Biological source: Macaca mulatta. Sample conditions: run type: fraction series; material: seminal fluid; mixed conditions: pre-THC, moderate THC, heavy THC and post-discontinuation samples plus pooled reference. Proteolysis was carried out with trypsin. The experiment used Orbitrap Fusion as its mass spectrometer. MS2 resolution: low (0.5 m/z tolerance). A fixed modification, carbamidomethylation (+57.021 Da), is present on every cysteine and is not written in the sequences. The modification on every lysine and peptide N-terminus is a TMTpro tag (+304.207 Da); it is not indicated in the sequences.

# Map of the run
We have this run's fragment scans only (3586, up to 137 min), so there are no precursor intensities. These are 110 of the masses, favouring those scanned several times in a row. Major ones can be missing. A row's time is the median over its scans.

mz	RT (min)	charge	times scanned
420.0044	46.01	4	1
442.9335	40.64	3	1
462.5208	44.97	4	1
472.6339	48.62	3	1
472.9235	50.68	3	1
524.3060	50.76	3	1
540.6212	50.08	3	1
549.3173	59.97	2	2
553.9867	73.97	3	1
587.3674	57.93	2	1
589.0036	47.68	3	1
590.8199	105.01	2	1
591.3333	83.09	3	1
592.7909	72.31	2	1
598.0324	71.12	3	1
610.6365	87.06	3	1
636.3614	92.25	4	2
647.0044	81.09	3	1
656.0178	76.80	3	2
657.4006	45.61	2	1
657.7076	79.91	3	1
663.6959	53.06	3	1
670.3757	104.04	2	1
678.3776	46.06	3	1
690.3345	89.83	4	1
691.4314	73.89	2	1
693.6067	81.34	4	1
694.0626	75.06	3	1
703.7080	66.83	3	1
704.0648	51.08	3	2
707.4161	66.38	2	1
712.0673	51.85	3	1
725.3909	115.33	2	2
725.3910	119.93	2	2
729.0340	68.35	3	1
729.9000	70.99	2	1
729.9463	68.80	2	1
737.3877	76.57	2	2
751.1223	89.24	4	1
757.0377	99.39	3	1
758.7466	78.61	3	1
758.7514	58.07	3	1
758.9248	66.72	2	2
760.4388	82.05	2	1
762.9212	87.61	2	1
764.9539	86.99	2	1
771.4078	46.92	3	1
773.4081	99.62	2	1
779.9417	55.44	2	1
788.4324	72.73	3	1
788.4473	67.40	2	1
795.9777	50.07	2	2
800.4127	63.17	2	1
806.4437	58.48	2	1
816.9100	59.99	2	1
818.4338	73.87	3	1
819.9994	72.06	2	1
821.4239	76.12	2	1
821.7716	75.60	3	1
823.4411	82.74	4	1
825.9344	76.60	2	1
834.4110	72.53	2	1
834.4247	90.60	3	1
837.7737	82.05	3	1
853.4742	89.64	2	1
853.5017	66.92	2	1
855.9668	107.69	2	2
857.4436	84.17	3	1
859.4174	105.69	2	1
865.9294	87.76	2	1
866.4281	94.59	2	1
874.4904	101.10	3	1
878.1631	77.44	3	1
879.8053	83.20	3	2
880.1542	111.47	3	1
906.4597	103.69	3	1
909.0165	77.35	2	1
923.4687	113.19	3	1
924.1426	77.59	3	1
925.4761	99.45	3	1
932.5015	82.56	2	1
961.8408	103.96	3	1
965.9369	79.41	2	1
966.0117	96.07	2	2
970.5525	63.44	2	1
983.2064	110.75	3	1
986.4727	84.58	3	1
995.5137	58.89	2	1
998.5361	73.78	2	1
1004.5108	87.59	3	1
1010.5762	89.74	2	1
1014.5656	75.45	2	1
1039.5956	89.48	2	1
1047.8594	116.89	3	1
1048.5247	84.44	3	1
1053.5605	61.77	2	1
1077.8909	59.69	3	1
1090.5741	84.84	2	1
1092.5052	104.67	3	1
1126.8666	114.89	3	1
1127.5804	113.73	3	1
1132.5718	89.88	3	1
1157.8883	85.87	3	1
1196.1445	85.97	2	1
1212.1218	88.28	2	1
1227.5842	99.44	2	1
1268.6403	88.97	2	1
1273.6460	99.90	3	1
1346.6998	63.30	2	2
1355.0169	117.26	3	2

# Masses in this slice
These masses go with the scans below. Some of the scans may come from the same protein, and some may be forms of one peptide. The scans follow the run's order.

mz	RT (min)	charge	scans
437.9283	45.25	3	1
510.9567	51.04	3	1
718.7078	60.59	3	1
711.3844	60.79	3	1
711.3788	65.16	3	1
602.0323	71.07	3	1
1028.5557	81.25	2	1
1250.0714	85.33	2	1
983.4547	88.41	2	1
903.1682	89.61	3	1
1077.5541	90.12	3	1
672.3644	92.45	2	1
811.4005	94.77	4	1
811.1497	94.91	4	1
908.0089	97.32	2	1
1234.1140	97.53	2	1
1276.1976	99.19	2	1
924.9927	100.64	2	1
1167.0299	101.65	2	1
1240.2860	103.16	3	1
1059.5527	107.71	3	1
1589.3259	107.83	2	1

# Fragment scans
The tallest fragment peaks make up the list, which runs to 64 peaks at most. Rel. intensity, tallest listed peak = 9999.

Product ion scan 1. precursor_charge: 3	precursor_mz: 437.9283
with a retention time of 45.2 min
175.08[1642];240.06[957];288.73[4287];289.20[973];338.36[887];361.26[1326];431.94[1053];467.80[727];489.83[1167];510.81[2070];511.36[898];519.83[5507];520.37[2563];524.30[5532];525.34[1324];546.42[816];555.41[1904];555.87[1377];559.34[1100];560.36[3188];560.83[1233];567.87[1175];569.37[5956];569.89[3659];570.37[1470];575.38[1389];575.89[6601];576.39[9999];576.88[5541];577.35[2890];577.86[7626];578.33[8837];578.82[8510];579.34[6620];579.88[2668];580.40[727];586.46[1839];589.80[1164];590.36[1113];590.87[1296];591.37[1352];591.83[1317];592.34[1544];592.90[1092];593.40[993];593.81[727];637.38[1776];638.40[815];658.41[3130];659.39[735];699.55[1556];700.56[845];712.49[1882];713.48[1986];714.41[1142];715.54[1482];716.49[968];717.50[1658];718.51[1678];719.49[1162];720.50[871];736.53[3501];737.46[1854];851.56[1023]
Candidate peptides:
1. RDVIYSVR	99%
Protein: Probable threonine protease PRSS50 (PRSS50, A0A5F7ZGK0)
Fragment assignments:
m/z 576.39: b(2)
m/z 569.37: b(7)++
m/z 524.30: y(4)
m/z 519.83: b(6)++
m/z 288.73: b(2)++
m/z 736.53: y(6)
m/z 560.36: b(7)-H2O++
m/z 658.41: b(3)-NH3
m/z 510.81: b(6)-H2O++
m/z 737.46: y(6) iso1
m/z 637.38: y(5)
m/z 175.08: y(1)
m/z 361.26: y(3)
m/z 525.34: y(4) iso1
m/z 559.34: b(2)-NH3
m/z 431.94: parent-H2O+++
m/z 851.56: y(7)
m/z 338.36: b(3)++
m/z 638.40: y(5) iso1
m/z 659.39: b(3)-NH3 iso1

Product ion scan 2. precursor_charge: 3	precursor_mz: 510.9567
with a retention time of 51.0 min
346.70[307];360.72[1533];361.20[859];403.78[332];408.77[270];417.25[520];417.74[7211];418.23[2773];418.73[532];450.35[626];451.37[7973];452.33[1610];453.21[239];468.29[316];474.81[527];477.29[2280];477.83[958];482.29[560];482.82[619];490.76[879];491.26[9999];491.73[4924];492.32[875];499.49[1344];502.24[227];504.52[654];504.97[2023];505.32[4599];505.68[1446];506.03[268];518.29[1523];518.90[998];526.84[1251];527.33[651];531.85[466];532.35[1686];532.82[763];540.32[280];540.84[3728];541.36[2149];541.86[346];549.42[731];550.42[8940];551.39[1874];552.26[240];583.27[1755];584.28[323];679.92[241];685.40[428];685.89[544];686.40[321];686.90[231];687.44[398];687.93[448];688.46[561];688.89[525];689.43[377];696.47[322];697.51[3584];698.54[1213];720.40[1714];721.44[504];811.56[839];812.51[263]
Candidate peptides:
1. YDHNFVK	99%
Protein: Dipeptidyl peptidase 1 (CTSC, F7H3F1)
Fragment assignments:
m/z 491.26: b(5)++
m/z 550.42: y(2)
m/z 451.37: y(1)
m/z 417.74: b(4)++
m/z 505.32: parent-H2O+++
m/z 540.84: b(6)++
m/z 697.51: y(3)
m/z 551.39: y(2) iso1
m/z 583.27: b(2)
m/z 720.40: b(3)
m/z 452.33: y(1) iso1
m/z 360.72: b(3)++
m/z 698.54: y(3) iso1
m/z 811.56: y(4)
m/z 474.81: y(5)++
m/z 721.44: b(3) iso1
m/z 584.28: b(2) iso1
m/z 468.29: b(1)
m/z 812.51: y(4) iso1

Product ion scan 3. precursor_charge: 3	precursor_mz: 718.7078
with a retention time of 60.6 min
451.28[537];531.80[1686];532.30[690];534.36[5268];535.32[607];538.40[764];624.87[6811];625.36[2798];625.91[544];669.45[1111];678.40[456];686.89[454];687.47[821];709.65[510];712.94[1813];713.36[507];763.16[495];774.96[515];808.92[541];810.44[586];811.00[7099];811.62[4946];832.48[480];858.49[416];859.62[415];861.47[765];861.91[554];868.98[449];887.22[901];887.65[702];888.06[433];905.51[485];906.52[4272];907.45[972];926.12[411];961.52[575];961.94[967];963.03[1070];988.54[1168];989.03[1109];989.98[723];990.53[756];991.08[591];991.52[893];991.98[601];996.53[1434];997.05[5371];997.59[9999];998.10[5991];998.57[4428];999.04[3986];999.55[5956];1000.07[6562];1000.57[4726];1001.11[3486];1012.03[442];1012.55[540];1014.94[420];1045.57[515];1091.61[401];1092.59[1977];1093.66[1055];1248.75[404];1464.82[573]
Candidate peptides:
1. NDGSLDRPYYMSK	99%
Protein: Choline transporter-like protein (SLC44A4, F7EZR6)
Fragment assignments:
m/z 811.00: y(11)++
m/z 624.87: y(7)++
m/z 534.36: b(2)
m/z 906.52: b(6)
m/z 1092.59: y(6)
m/z 712.94: parent-H2O+++
m/z 531.80: b(7)++
m/z 669.45: y(3)
m/z 1093.66: y(6) iso1
m/z 907.45: b(6) iso1
m/z 538.40: y(2)
m/z 535.32: b(2) iso1
m/z 808.92: b(11)++
m/z 451.28: y(1)
m/z 1045.57: b(7)-NH3
m/z 832.48: y(4)
m/z 678.40: b(4)
m/z 1248.75: y(7)

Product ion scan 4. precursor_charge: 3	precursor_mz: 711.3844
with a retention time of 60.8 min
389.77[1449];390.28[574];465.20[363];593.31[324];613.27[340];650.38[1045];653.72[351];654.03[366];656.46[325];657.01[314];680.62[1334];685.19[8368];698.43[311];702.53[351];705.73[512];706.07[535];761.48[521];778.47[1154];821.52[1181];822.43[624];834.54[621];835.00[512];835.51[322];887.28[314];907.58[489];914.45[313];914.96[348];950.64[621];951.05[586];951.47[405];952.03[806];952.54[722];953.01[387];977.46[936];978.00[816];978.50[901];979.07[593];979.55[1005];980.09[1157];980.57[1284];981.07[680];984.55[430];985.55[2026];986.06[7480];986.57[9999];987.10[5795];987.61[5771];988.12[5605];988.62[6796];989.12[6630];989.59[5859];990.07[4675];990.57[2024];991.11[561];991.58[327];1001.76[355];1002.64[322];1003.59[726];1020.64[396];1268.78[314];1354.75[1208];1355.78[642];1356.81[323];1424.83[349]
Candidate peptides:
1. CQDLYQLEGNKR	90%
Protein: Complement factor H (CFH, H9H3P6)
Fragment assignments:
m/z 389.77: y(4)++
m/z 1354.75: b(8)
m/z 821.52: b(4)
m/z 778.47: y(4)
m/z 979.55: b(11)++
m/z 1355.78: b(8) iso1
m/z 822.43: b(4) iso1
m/z 834.54: y(11)++
m/z 907.58: y(5)
m/z 984.55: b(5)
m/z 1020.64: y(6)
m/z 465.20: b(1)
m/z 1424.83: y(9)
m/z 656.46: y(8)++
m/z 593.31: b(2)

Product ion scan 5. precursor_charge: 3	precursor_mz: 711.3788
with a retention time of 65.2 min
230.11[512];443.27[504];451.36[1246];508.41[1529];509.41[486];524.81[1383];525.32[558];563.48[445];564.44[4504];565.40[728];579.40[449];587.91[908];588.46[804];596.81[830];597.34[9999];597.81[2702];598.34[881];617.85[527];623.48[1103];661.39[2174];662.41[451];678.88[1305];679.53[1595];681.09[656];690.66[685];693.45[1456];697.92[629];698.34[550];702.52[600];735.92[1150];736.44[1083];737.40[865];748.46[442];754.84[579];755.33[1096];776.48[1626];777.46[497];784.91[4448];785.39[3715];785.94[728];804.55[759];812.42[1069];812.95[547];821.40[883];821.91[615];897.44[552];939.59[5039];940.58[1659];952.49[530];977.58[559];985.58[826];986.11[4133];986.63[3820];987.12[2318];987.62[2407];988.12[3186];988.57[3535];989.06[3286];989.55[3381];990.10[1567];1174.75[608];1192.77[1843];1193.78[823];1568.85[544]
Candidate peptides:
1. CSLRPCDYPDIK	99%
Protein: Complement factor H (CFH, H9H3P6)
Fragment assignments:
m/z 597.34: b(7)++
m/z 939.59: y(5)
m/z 564.44: y(2)
m/z 784.91: b(10)++
m/z 661.39: y(3)-H2O
m/z 940.58: y(5) iso1
m/z 776.48: y(4)
m/z 679.53: y(3)
m/z 678.88: b(8)++
m/z 451.36: y(1)
m/z 821.40: b(4)
m/z 588.46: b(7)-H2O++
m/z 804.55: b(4)-NH3
m/z 565.40: y(2) iso1
m/z 1568.85: b(10)
m/z 777.46: y(4) iso1

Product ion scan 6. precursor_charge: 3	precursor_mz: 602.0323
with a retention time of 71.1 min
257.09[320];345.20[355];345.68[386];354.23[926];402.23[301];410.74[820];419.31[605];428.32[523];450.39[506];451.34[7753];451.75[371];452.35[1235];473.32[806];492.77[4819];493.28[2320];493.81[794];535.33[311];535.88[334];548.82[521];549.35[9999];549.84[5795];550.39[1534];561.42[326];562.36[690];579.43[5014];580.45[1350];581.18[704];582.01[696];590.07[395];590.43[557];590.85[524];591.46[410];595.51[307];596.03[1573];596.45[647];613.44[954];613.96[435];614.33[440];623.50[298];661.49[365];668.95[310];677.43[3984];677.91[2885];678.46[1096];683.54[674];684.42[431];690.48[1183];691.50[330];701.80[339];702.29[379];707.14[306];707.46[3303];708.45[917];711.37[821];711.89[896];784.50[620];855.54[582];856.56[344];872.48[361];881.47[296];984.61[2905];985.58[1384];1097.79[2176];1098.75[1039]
Candidate peptides:
1. PAPLTAEIQQK	99%
Protein: Dipeptidyl peptidase 1 (CTSC, F7H3F1)
Fragment assignments:
m/z 549.35: b(8)++
m/z 451.34: y(1)
m/z 579.43: y(2)
m/z 492.77: b(7)++
m/z 677.43: b(10)++
m/z 707.46: y(3)
m/z 984.61: b(7)
m/z 1097.79: b(8)
m/z 596.03: parent-H2O+++
m/z 985.58: b(7) iso1
m/z 580.45: y(2) iso1
m/z 690.48: y(3)-NH3
m/z 1098.75: b(8) iso1
m/z 613.44: b(9)++
m/z 354.23: y(3)++
m/z 708.45: y(3) iso1
m/z 410.74: y(4)++
m/z 473.32: b(2)
m/z 562.36: y(2)-NH3
m/z 683.54: b(4)
m/z 784.50: b(5)
m/z 419.31: b(6)-H2O++
m/z 855.54: b(6)
m/z 428.32: b(6)++
m/z 856.56: b(6) iso1
m/z 691.50: y(3)-NH3 iso1
m/z 402.23: b(1)

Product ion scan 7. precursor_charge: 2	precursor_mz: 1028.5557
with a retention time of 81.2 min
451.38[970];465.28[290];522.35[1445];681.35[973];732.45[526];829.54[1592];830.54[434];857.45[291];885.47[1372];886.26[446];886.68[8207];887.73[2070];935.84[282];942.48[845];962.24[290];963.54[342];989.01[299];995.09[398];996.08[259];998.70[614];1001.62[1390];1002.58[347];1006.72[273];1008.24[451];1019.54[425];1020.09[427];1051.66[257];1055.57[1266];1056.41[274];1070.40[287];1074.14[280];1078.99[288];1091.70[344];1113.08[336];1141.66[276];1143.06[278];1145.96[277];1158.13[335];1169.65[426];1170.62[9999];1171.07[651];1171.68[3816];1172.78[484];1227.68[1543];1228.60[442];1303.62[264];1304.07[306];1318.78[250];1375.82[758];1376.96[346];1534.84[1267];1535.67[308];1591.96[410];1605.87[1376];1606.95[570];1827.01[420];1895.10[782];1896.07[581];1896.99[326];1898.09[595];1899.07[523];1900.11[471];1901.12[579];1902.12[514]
Candidate peptides:
1. CSEGFGIDGPPIAK	99%
Protein: Complement factor H (CFH, H9H3P6)
Fragment assignments:
m/z 1170.62: b(8)
m/z 886.68: y(6)
m/z 887.73: y(6) iso1
m/z 829.54: y(5)
m/z 1227.68: b(9)
m/z 522.35: y(2)
m/z 1001.62: y(7)
m/z 1605.87: b(13)
m/z 885.47: b(5)
m/z 1534.84: b(12)
m/z 1055.57: b(7)
m/z 681.35: b(3)
m/z 451.38: y(1)
m/z 942.48: b(6)
m/z 1375.82: y(11)
m/z 1606.95: b(13) iso1
m/z 732.45: y(4)
m/z 1228.60: b(9) iso1
m/z 830.54: y(5) iso1
m/z 1591.96: y(13)
m/z 1002.58: y(7) iso1
m/z 1376.96: y(11) iso1
m/z 1535.67: b(12) iso1
m/z 857.45: a(5)
m/z 465.28: b(1)
m/z 1056.41: b(7) iso1
m/z 1318.78: y(10)

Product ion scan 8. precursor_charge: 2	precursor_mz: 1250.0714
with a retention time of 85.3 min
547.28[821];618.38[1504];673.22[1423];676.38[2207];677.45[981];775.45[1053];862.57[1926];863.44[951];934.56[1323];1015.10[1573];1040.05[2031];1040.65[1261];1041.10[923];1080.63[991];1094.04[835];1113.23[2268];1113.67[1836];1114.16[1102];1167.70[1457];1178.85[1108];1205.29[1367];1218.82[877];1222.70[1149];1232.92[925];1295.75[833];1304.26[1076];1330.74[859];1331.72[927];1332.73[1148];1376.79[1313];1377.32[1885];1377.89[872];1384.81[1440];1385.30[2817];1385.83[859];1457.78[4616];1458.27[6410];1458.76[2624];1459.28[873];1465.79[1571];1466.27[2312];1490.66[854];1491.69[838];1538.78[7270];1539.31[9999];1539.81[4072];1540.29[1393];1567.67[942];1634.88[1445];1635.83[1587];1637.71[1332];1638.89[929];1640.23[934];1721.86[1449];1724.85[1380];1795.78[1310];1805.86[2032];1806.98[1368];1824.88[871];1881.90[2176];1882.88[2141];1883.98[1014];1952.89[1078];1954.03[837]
Candidate peptides:
1. NQASCGSCYSFASVGMLEAR	99%
Protein: Dipeptidyl peptidase 1 (CTSC, F7H3F1)
Fragment assignments:
m/z 1538.78: a(11)
m/z 676.38: y(6)
m/z 1881.90: y(17)
m/z 1882.88: y(17) iso1
m/z 1805.86: b(14)-H2O
m/z 862.57: y(8)
m/z 1635.83: y(15) iso1
m/z 618.38: b(3)
m/z 1167.70: y(11)
m/z 1634.88: y(15)
m/z 1724.85: b(13)
m/z 1806.98: b(14)-H2O iso1
m/z 1637.71: b(12)
m/z 1332.73: b(9)
m/z 1952.89: y(18)
m/z 775.45: y(7)
m/z 1080.63: y(10)
m/z 863.44: y(8) iso1
m/z 1638.89: b(12) iso1
m/z 1330.74: y(12)
m/z 1490.66: y(13)
m/z 1491.69: y(13) iso1
m/z 1954.03: y(18) iso1
m/z 547.28: b(2)

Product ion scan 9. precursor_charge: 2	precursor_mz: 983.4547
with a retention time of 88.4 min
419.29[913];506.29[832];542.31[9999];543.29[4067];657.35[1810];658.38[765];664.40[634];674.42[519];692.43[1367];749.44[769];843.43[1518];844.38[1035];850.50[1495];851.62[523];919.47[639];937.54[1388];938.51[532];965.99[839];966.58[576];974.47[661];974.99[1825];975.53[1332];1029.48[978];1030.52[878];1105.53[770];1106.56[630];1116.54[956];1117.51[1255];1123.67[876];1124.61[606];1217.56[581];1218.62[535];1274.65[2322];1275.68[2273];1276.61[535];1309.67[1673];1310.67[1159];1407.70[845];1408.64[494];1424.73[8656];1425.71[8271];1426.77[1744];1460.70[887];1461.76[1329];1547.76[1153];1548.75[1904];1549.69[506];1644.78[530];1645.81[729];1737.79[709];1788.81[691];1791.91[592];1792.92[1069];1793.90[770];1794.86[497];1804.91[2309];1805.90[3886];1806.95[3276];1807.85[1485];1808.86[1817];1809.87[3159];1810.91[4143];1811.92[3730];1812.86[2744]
Candidate peptides:
1. NSWGTSWGEDGYFR	99%
Protein: Dipeptidyl peptidase 1 (CTSC, F7H3F1)
Fragment assignments:
m/z 542.31: y(4)
m/z 1424.73: b(10)
m/z 1425.71: b(10) iso1
m/z 543.29: y(4) iso1
m/z 1274.65: y(11)
m/z 1275.68: y(11) iso1
m/z 657.35: y(5)
m/z 1309.67: b(9)
m/z 843.43: y(7)
m/z 850.50: b(5)
m/z 937.54: b(6)
m/z 692.43: b(3)
m/z 1310.67: b(9) iso1
m/z 1547.76: y(13)
m/z 844.38: y(7) iso1
m/z 1029.48: y(8)
m/z 1116.54: y(9)
m/z 419.29: b(1)
m/z 1460.70: y(12)
m/z 1123.67: b(7)
m/z 1407.70: b(10)-NH3
m/z 506.29: b(2)
m/z 1105.53: b(7)-H2O
m/z 749.44: b(4)
m/z 658.38: y(5) iso1
m/z 974.47: parent-H2O++
m/z 919.47: b(6)-H2O
m/z 664.40: a(3)
m/z 1124.61: b(7) iso1
m/z 1791.91: b(13)
m/z 1217.56: y(10)
m/z 1218.62: y(10) iso1
m/z 938.51: b(6) iso1
m/z 1644.78: b(12)
m/z 851.62: b(5) iso1
m/z 674.42: b(3)-H2O
m/z 1408.64: b(10)-NH3 iso1

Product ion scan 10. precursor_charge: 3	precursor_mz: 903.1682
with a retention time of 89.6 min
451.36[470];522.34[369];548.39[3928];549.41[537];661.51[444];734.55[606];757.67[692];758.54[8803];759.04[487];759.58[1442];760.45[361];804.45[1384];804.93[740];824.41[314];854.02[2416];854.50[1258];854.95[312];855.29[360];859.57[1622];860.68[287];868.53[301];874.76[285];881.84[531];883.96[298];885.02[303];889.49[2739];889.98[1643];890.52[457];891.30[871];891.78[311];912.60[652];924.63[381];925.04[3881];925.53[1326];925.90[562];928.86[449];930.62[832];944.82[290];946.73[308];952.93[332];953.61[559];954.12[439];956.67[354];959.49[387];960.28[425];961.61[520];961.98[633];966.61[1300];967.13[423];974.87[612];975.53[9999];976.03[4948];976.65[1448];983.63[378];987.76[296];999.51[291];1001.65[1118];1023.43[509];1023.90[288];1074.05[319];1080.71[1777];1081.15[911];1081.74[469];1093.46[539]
Candidate peptides:
1. RGTDECAIESIAVAATPIPK	99%
Protein: Dipeptidyl peptidase 1 (CTSC, F7H3F1)
Fragment assignments:
m/z 975.53: b(16)++
m/z 758.54: y(4)
m/z 548.39: y(2)
m/z 925.04: b(15)++
m/z 889.49: b(14)++
m/z 854.02: b(13)++
m/z 1080.71: b(18)++
m/z 859.57: y(5)
m/z 804.45: b(12)++
m/z 966.61: b(16)-H2O++
m/z 1001.65: y(7)
m/z 930.62: y(6)
m/z 912.60: y(6)-H2O
m/z 734.55: b(4)
m/z 549.41: y(2) iso1
m/z 1023.43: b(6)
m/z 451.36: y(1)
m/z 661.51: y(3)
m/z 983.63: y(7)-H2O
m/z 987.76: y(16)++
m/z 860.68: y(5) iso1

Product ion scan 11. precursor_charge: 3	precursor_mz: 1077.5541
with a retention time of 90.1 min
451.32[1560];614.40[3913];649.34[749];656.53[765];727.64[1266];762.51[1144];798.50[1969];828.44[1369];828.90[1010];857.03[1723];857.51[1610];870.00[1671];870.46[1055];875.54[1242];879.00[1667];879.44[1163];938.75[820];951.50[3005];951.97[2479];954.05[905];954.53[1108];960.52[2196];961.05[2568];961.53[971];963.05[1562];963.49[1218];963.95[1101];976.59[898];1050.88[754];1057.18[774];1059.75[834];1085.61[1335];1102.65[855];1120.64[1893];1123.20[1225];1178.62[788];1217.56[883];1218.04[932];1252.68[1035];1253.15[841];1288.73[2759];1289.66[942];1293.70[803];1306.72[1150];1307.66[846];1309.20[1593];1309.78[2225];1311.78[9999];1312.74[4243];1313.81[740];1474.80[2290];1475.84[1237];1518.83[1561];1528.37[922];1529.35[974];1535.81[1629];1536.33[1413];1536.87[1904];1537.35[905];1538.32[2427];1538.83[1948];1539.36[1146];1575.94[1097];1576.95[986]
Candidate peptides:
1. NTEILTGSWPDHTYPEGTEAIYK	99%
Protein: Complement factor H (CFH, H9H3P6)
Fragment assignments:
m/z 1311.78: y(9)
m/z 1312.74: y(9) iso1
m/z 614.40: y(2)
m/z 951.50: b(14)-H2O++
m/z 1288.73: b(9)-H2O
m/z 1474.80: y(10)
m/z 960.52: b(14)++
m/z 798.50: y(4)
m/z 1120.64: b(8)
m/z 857.03: y(12)++
m/z 870.00: b(13)-H2O++
m/z 879.00: b(13)++
m/z 1309.20: b(21)++
m/z 963.05: y(14)++
m/z 1518.83: b(11)
m/z 451.32: y(1)
m/z 828.44: b(12)++
m/z 1085.61: y(7)
m/z 875.54: b(5)
m/z 1475.84: y(10) iso1
m/z 1306.72: b(9)
m/z 762.51: b(4)
m/z 1575.94: y(11)
m/z 1252.68: b(20)++
m/z 1576.95: y(11) iso1
m/z 976.59: b(6)
m/z 1217.56: b(19)++
m/z 1102.65: b(8)-H2O
m/z 1307.66: b(9) iso1
m/z 1293.70: y(9)-H2O
m/z 1178.62: y(18)++
m/z 656.53: y(9)++
m/z 649.34: b(3)

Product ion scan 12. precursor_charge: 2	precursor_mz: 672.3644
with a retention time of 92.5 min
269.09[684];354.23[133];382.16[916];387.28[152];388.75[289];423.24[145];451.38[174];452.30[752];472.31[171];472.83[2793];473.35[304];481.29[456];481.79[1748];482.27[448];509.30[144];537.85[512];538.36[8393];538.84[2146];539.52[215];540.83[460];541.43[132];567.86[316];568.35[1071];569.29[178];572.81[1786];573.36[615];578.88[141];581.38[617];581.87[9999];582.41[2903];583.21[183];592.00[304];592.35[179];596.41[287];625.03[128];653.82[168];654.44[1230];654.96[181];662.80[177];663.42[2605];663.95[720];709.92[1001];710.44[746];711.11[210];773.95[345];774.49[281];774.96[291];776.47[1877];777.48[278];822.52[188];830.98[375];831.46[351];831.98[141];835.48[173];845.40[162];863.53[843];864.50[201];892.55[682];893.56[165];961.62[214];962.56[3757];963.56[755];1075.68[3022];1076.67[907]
Candidate peptides:
1. M[+15.9949]GPGLSVLSY	99%
Protein: CD177 molecule (CD177, F7H098)
Fragment assignments:
m/z 962.56: b(7)
m/z 1075.68: b(8)
m/z 776.47: b(5)
m/z 568.35: y(5)
m/z 382.16: y(3)
m/z 1076.67: b(8) iso1
m/z 863.53: b(6)
m/z 963.56: b(7) iso1
m/z 452.30: b(1)
m/z 269.09: y(2)
m/z 892.55: y(9)
m/z 777.48: b(5) iso1
m/z 864.50: b(6) iso1
m/z 569.29: y(5) iso1
m/z 893.56: y(9) iso1

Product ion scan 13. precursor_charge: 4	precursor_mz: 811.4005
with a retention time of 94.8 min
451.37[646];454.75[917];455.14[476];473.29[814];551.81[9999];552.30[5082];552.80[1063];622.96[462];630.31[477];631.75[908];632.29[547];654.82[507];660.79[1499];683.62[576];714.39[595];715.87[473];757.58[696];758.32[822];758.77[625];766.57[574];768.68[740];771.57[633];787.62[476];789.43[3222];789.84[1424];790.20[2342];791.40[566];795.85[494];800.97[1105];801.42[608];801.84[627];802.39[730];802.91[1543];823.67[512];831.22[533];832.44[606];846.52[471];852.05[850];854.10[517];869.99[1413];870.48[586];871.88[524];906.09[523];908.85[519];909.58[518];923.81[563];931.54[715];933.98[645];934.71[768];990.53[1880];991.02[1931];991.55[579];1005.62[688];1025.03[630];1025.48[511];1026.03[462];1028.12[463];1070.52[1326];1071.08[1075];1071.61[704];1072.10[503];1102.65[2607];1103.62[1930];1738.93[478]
Candidate peptides:
1. WDPEVTCSM[+15.9949]AQIQLCPPPPQIPNSR via the M+1 peak	90%
Protein: Complement factor H (CFH, H9H3P6)
Fragment assignments:
m/z 551.81: y(10)++
m/z 1102.65: y(10)
m/z 1103.62: y(10) iso1
m/z 990.53: b(14)++
m/z 869.99: b(12)++
m/z 1070.52: b(15)++
m/z 454.75: y(8)++
m/z 473.29: y(4)
m/z 931.54: b(5)
m/z 1005.62: y(9)
m/z 933.98: b(13)++
m/z 832.44: b(4)
m/z 714.39: y(6)
m/z 1025.48: y(18)++
m/z 1738.93: b(12)

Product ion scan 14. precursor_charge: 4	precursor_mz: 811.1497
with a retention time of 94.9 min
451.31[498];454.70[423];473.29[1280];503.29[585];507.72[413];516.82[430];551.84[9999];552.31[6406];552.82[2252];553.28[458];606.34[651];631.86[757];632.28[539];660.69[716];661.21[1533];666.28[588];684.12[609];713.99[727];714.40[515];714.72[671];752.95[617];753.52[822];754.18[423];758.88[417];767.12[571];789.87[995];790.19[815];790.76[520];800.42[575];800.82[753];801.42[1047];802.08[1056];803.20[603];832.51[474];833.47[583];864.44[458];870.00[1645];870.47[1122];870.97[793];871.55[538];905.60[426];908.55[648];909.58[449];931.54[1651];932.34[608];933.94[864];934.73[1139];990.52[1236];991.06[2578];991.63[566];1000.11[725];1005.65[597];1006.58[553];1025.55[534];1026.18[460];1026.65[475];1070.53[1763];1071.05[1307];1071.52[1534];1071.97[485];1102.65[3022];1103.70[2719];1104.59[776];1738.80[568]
Candidate peptides:
1. WDPEVTCSM[+15.9949]AQIQLCPPPPQIPNSR	90%
Protein: Complement factor H (CFH, H9H3P6)
Fragment assignments:
m/z 551.84: y(10)++
m/z 1102.65: y(10)
m/z 1070.53: b(15)++
m/z 931.54: b(5)
m/z 870.00: b(12)++
m/z 473.29: y(4)
m/z 990.52: b(14)++
m/z 933.94: b(13)++
m/z 631.86: y(11)++
m/z 606.34: b(2)
m/z 1005.65: y(9)
m/z 503.29: y(9)++
m/z 1738.80: b(12)
m/z 1025.55: y(18)++
m/z 714.40: y(6)
m/z 832.51: b(4)

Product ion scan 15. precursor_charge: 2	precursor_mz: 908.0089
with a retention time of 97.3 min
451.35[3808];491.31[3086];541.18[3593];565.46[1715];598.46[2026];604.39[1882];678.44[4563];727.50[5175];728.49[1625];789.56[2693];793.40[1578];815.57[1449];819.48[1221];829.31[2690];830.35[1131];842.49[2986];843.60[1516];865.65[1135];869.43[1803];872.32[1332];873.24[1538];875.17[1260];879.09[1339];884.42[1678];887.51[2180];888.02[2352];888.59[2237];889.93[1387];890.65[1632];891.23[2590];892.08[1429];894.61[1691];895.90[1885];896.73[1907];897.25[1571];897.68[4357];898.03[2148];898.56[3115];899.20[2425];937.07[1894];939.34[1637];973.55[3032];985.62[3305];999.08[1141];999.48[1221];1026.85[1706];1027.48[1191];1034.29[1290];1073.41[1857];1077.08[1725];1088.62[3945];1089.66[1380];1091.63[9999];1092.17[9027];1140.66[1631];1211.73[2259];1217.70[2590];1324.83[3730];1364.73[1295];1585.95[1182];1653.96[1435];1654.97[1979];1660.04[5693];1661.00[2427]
Candidate peptides:
1. ADIANLADEFK	99%
Protein: Aconitate hydratase, mitochondrial (ACO2, A0A1D5RC78)
Fragment assignments:
m/z 727.50: y(3)
m/z 1088.62: b(8)
m/z 451.35: y(1)
m/z 1324.83: y(9)
m/z 491.31: b(2)
m/z 973.55: b(7)
m/z 842.49: y(4)
m/z 789.56: b(5)
m/z 1217.70: b(9)
m/z 899.20: parent-H2O++
m/z 1211.73: y(8)
m/z 598.46: y(2)
m/z 604.39: b(3)
m/z 1140.66: y(7)
m/z 728.49: y(3) iso1
m/z 843.60: y(4) iso1
m/z 1089.66: b(8) iso1
m/z 1364.73: b(10)

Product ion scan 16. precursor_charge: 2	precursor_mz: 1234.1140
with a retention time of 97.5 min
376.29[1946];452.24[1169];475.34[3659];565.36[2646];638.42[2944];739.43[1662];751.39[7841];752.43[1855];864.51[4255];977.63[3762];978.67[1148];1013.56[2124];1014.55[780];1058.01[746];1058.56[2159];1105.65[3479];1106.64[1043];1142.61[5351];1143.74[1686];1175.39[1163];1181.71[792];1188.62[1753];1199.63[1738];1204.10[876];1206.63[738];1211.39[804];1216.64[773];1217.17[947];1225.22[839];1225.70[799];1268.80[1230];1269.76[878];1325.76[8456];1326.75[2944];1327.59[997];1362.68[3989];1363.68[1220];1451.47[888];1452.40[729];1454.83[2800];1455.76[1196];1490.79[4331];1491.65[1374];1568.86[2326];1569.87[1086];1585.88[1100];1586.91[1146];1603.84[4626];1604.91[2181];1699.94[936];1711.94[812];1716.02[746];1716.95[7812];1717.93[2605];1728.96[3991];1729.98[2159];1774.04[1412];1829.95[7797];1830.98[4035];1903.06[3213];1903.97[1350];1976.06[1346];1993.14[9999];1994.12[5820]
Candidate peptides:
1. AVYTCNEGYQLLGEINYR	99%
Protein: Complement factor H (CFH, H9H3P6)
Fragment assignments:
m/z 1993.14: y(16)
m/z 1325.76: y(11)
m/z 751.39: y(6)
m/z 1716.95: b(12)
m/z 1829.95: y(15)
m/z 1994.12: y(16) iso1
m/z 1142.61: b(7)
m/z 1603.84: b(11)
m/z 1490.79: b(10)
m/z 864.51: y(7)
m/z 1830.98: y(15) iso1
m/z 1728.96: y(14)
m/z 1362.68: b(9)
m/z 977.63: y(8)
m/z 475.34: b(2)
m/z 1105.65: y(9)
m/z 1903.06: b(14)
m/z 638.42: b(3)
m/z 1326.75: y(11) iso1
m/z 1454.83: y(12)
m/z 565.36: y(4)
m/z 1717.93: b(12) iso1
m/z 1568.86: y(13)
m/z 1604.91: b(11) iso1
m/z 1729.98: y(14) iso1
m/z 1013.56: b(6)
m/z 376.29: b(1)
m/z 752.43: y(6) iso1
m/z 1199.63: b(8)
m/z 1143.74: b(7) iso1
m/z 739.43: b(4)
m/z 1774.04: b(13)
m/z 1491.65: b(10) iso1
m/z 1903.97: b(14) iso1
m/z 1268.80: y(10)
m/z 1363.68: b(9) iso1
m/z 1455.76: y(12) iso1
m/z 452.24: y(3)
m/z 978.67: y(8) iso1
m/z 1586.91: b(11)-H2O iso1
m/z 1585.88: b(11)-H2O
m/z 1569.87: y(13) iso1
m/z 1106.64: y(9) iso1
m/z 1699.94: b(12)-NH3
m/z 1269.76: y(10) iso1
m/z 1225.22: parent-H2O++
m/z 1711.94: y(14)-NH3
m/z 1181.71: b(8)-H2O
m/z 1014.55: b(6) iso1

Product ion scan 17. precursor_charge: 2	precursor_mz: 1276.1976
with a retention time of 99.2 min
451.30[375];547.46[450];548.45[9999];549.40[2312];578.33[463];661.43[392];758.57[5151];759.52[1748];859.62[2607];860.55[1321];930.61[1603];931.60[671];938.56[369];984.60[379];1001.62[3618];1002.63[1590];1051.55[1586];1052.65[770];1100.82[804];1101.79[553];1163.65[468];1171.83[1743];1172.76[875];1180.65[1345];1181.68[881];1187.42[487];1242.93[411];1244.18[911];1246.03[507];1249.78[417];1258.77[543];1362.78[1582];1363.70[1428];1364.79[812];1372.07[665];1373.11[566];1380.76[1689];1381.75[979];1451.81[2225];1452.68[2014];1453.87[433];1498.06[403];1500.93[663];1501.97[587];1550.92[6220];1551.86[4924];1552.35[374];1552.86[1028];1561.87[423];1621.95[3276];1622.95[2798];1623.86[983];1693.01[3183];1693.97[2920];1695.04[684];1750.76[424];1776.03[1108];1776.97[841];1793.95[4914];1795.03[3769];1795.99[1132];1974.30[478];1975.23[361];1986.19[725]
Compared with scan 10, this peptide measures about 156.10 Da lighter. Shared peaks include that scan's y(1), y(2), y(3), y(4), y(5), y(6) and y(7). Shifted by that mass: scan 10's b(4) to 578.33 (b(3) here).
Candidate peptides:
1. GTDECAIESIAVAATPIPK	99%
Protein: Dipeptidyl peptidase 1 (CTSC, F7H3F1)
Fragment assignments:
m/z 548.45: y(2)
m/z 1550.92: b(12)
m/z 758.57: y(4)
m/z 1551.86: b(12) iso1
m/z 1793.95: b(15)
m/z 1795.03: b(15) iso1
m/z 1001.62: y(7)
m/z 1621.95: b(13)
m/z 1693.01: b(14)
m/z 1693.97: b(14) iso1
m/z 1622.95: b(13) iso1
m/z 859.62: y(5)
m/z 549.40: y(2) iso1
m/z 1451.81: b(11)
m/z 1452.68: b(11) iso1
m/z 759.52: y(4) iso1
m/z 1171.83: y(9)
m/z 1380.76: b(10)
m/z 930.61: y(6)
m/z 1002.63: y(7) iso1
m/z 1051.55: b(7)
m/z 1362.78: b(10)-H2O
m/z 1363.70: b(10)-H2O iso1
m/z 1180.65: b(8)
m/z 860.55: y(5) iso1
m/z 1776.03: b(15)-H2O
m/z 1381.75: b(10) iso1
m/z 1181.68: b(8) iso1
m/z 1172.76: y(9) iso1
m/z 1776.97: b(15)-H2O iso1
m/z 1100.82: y(8)
m/z 1052.65: b(7) iso1
m/z 1986.19: b(17)-H2O
m/z 931.60: y(6) iso1
m/z 1372.07: y(11)
m/z 1500.93: y(12)
m/z 1501.97: y(12) iso1
m/z 1373.11: y(11) iso1
m/z 1101.79: y(8) iso1
m/z 1974.30: y(16)
m/z 1163.65: b(8)-NH3
m/z 578.33: b(3)
m/z 1249.78: b(9)-H2O
m/z 661.43: y(3)
m/z 984.60: y(7)-NH3
m/z 451.30: y(1)
m/z 938.56: b(6)
m/z 1975.23: y(16) iso1

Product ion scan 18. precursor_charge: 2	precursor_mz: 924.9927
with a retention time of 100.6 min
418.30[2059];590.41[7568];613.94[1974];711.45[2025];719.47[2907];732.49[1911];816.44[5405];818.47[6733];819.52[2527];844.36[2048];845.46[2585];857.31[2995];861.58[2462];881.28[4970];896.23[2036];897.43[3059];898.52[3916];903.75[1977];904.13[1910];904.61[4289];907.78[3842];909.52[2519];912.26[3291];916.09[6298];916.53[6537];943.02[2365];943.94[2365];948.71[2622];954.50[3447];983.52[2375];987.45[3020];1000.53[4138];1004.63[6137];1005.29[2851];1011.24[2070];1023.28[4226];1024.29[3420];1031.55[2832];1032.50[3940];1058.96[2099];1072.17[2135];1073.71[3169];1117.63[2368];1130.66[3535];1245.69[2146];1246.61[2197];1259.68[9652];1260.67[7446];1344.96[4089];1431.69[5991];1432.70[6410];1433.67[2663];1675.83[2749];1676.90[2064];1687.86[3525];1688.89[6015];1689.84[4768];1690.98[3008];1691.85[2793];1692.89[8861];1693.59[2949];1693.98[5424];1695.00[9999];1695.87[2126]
Candidate peptides:
1. LGDEVWLQVTGGDR	99%
Protein: Adiponectin F1 (C1QTNF9, F6Z6W6)
Fragment assignments:
m/z 1259.68: y(11)
m/z 590.41: b(3)
m/z 1260.67: y(11) iso1
m/z 818.47: b(5)
m/z 1432.70: y(13) iso1
m/z 916.09: parent-H2O++
m/z 1004.63: b(6)
m/z 1431.69: y(13)
m/z 1130.66: y(10)
m/z 719.47: b(4)
m/z 1031.55: y(9)
m/z 845.46: y(8)
m/z 819.52: b(5) iso1
m/z 1117.63: b(7)
m/z 1245.69: b(8)
m/z 418.30: b(1)
m/z 732.49: y(7)

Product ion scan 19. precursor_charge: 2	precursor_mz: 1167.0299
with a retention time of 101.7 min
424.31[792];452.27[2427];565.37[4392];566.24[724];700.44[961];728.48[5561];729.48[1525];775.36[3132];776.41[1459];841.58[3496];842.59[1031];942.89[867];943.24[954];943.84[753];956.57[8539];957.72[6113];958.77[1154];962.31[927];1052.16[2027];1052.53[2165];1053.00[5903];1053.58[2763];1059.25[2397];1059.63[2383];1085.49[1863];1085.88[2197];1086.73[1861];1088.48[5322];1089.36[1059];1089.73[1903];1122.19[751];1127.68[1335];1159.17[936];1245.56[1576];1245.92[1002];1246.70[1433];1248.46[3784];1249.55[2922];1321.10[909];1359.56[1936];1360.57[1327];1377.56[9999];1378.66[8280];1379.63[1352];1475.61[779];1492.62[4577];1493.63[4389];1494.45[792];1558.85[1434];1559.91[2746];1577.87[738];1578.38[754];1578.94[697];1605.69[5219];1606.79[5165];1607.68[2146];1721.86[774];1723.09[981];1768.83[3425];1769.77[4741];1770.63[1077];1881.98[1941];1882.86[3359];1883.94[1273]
Candidate peptides:
1. FIYIDECPSEYYNCR	99%
Protein: Beta-defensin (EGK_18674, G7N0G8)
Fragment assignments:
m/z 1377.56: y(10)
m/z 956.57: b(5)
m/z 1378.66: y(10) iso1
m/z 957.72: b(5) iso1
m/z 728.48: b(3)
m/z 1088.48: y(8)
m/z 1605.69: y(12)
m/z 1606.79: y(12) iso1
m/z 1492.62: y(11)
m/z 565.37: b(2)
m/z 1493.63: y(11) iso1
m/z 1248.46: y(9)
m/z 841.58: b(4)
m/z 1768.83: y(13)
m/z 775.36: y(5)
m/z 1249.55: y(9) iso1
m/z 452.27: b(1)
m/z 1881.98: y(14)
m/z 1359.56: y(10)-H2O
m/z 1085.49: b(6)
m/z 1245.56: b(7)
m/z 729.48: b(3) iso1
m/z 776.41: y(5) iso1
m/z 1558.85: b(10)
m/z 1089.36: y(8) iso1
m/z 842.59: b(4) iso1
m/z 700.44: a(3)
m/z 424.31: a(1)
m/z 1475.61: y(11)-NH3
m/z 1721.86: b(11)
m/z 566.24: b(2) iso1

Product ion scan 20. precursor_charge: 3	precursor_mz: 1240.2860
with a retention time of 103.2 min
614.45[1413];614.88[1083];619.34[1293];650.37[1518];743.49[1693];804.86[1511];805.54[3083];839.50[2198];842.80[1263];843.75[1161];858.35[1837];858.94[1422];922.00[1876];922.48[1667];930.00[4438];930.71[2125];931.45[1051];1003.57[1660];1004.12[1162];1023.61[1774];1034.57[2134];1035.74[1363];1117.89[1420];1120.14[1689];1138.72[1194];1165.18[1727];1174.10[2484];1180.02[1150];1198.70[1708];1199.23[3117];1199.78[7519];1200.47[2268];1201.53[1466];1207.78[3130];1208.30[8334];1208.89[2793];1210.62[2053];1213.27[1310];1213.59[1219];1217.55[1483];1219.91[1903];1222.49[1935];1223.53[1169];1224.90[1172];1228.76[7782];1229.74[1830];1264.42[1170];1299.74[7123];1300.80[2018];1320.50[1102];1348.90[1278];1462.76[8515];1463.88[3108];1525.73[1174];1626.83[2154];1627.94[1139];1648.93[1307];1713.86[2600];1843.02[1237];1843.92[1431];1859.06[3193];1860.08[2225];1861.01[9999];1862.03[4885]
Candidate peptides:
1. CGPPPPIDNGDTTSFPLSVYAPDSSVEYK	99%
Protein: Complement factor H (CFH, H9H3P6)
Fragment assignments:
m/z 1861.01: b(15)
m/z 1462.76: y(10)
m/z 1228.76: y(8)
m/z 1299.74: y(9)
m/z 1862.03: b(15) iso1
m/z 930.00: y(14)++
m/z 1859.06: y(14)
m/z 1463.88: y(10) iso1
m/z 1713.86: b(14)
m/z 1860.08: y(14) iso1
m/z 1626.83: b(13)
m/z 1210.62: b(20)++ or y(8)-H2O
m/z 1300.80: y(9) iso1
m/z 1229.74: y(8) iso1
m/z 1023.61: b(7)
m/z 743.49: y(3)
m/z 1120.14: b(19)-H2O++
m/z 1003.57: y(15)++
m/z 650.37: y(9)++
m/z 614.45: y(2)
m/z 1648.93: y(12)
m/z 619.34: b(3)
m/z 1348.90: y(22)++
m/z 1138.72: b(8)
m/z 1525.73: b(12)
m/z 614.88: y(8)++

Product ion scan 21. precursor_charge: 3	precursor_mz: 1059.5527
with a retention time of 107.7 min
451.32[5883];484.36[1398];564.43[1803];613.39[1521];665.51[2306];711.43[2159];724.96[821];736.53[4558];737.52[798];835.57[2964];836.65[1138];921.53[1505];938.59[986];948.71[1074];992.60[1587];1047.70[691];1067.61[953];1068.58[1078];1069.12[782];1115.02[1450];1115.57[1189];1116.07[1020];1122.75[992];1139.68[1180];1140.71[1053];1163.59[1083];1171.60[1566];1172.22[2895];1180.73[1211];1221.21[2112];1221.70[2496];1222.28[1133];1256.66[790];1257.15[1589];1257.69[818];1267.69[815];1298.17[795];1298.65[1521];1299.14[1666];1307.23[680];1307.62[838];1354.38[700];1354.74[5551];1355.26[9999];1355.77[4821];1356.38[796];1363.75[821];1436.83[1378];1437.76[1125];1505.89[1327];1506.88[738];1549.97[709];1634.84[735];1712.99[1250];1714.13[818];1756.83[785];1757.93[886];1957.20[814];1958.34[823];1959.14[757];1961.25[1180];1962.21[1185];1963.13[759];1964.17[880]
Candidate peptides:
1. ENYPLAFQCDTLDNNEIVATIK	99%
Protein: Sperm acrosome associated 1 (SPACA1, F7C857)
Fragment assignments:
m/z 451.32: y(1)
m/z 1354.74: b(21)-H2O++
m/z 736.53: y(4)
m/z 835.57: y(5)
m/z 665.51: y(3)
m/z 711.43: b(3)
m/z 1221.21: b(18)++
m/z 564.43: y(2)
m/z 992.60: b(6)
m/z 1171.60: b(17)++
m/z 921.53: b(5)
m/z 1115.02: b(16)++
m/z 1139.68: b(7)
m/z 836.65: y(5) iso1
m/z 948.71: y(6)
m/z 1140.71: b(7) iso1
m/z 1757.93: b(12) iso1
m/z 1307.62: b(20)++
m/z 1267.69: b(8)
m/z 737.52: y(4) iso1
m/z 1298.17: b(20)-H2O++
m/z 1256.66: b(19)++
m/z 1756.83: b(12)
m/z 1634.84: y(12)

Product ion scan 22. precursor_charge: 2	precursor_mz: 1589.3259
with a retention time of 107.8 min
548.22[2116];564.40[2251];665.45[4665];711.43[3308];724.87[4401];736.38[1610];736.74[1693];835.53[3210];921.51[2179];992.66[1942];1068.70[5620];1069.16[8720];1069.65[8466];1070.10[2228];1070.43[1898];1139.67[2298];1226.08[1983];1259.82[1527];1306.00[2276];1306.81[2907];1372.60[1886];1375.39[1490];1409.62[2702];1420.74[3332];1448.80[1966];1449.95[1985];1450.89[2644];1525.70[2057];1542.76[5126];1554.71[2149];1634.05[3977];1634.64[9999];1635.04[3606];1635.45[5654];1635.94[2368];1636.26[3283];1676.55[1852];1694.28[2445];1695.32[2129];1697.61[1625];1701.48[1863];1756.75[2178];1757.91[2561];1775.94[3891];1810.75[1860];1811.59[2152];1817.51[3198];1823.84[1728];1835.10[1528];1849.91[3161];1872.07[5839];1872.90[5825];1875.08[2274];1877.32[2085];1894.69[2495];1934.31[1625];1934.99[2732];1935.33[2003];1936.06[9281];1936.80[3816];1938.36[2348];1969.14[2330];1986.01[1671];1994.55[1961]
Candidate peptides:
1. ENYPLAFQCDTLDNNEIVATIK via the M+1 peak	98%
Protein: Sperm acrosome associated 1 (SPACA1, F7C857)
Fragment assignments:
m/z 1634.64: y(12)
m/z 1872.07: b(13)
m/z 1872.90: b(13) iso1
m/z 1542.76: b(10)
m/z 665.45: y(3)
m/z 1420.74: y(10)
m/z 711.43: b(3)
m/z 835.53: y(5)
m/z 1409.62: b(9)-H2O
m/z 1757.91: b(12) iso1
m/z 1139.67: b(7)
m/z 564.40: y(2)
m/z 921.51: b(5)
m/z 1756.75: b(12)
m/z 548.22: b(2)
m/z 1525.70: b(10)-NH3
m/z 992.66: b(6)
m/z 1372.60: y(21)++
m/z 736.74: y(4)
m/z 1986.01: b(14)

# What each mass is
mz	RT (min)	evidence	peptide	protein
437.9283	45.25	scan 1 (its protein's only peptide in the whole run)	RDVIYSVR	PRSS50 (rests on one peptide)
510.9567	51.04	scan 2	YDHNFVK	CTSC
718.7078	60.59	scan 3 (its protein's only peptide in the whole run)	NDGSLDRPYYMSK	SLC44A4 (rests on one peptide)
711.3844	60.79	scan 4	CQDLYQLEGNKR	CFH
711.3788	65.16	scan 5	CSLRPCDYPDIK	CFH
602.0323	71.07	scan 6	PAPLTAEIQQK	CTSC
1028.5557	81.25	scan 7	CSEGFGIDGPPIAK	CFH
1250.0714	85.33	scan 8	NQASCGSCYSFASVGMLEAR	CTSC
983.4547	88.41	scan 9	NSWGTSWGEDGYFR	CTSC
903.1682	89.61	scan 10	RGTDECAIESIAVAATPIPK	CTSC
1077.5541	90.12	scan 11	NTEILTGSWPDHTYPEGTEAIYK	CFH
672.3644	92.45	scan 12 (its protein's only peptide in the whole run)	M[+15.9949]GPGLSVLSY	CD177 (rests on one peptide)
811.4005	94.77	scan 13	WDPEVTCSM[+15.9949]AQIQLCPPPPQIPNSR via the M+1 peak	CFH
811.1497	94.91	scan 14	WDPEVTCSM[+15.9949]AQIQLCPPPPQIPNSR	CFH
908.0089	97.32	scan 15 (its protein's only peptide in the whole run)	ADIANLADEFK	ACO2 (rests on one peptide)
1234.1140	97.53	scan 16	AVYTCNEGYQLLGEINYR	CFH
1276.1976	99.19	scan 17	GTDECAIESIAVAATPIPK	CTSC
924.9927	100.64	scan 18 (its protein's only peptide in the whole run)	LGDEVWLQVTGGDR	C1QTNF9 (rests on one peptide)
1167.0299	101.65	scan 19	FIYIDECPSEYYNCR	Beta-defensin (G7N0G8)
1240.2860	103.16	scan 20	CGPPPPIDNGDTTSFPLSVYAPDSSVEYK	CFH
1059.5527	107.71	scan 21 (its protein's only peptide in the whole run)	ENYPLAFQCDTLDNNEIVATIK	SPACA1 (rests on one peptide)
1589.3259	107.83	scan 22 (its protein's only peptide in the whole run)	ENYPLAFQCDTLDNNEIVATIK via the M+1 peak	SPACA1 (rests on one peptide)

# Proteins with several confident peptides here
- Scans 2, 6, 8, 9, 10 and 17: 6 peptides of Dipeptidyl peptidase 1 (CTSC, F7H3F1). These scans cover residues 170-176, 217-227, 251-270, 427-440 and 443-462 of its 463 residues.
- Scans 4, 5, 7, 11, 13, 14, 16 and 20: 7 peptides of Complement factor H (CFH, H9H3P6). These scans cover residues 29-51, 110-127, 320-331, 797-821, 959-972 and 1109-1149 of its 1235 residues.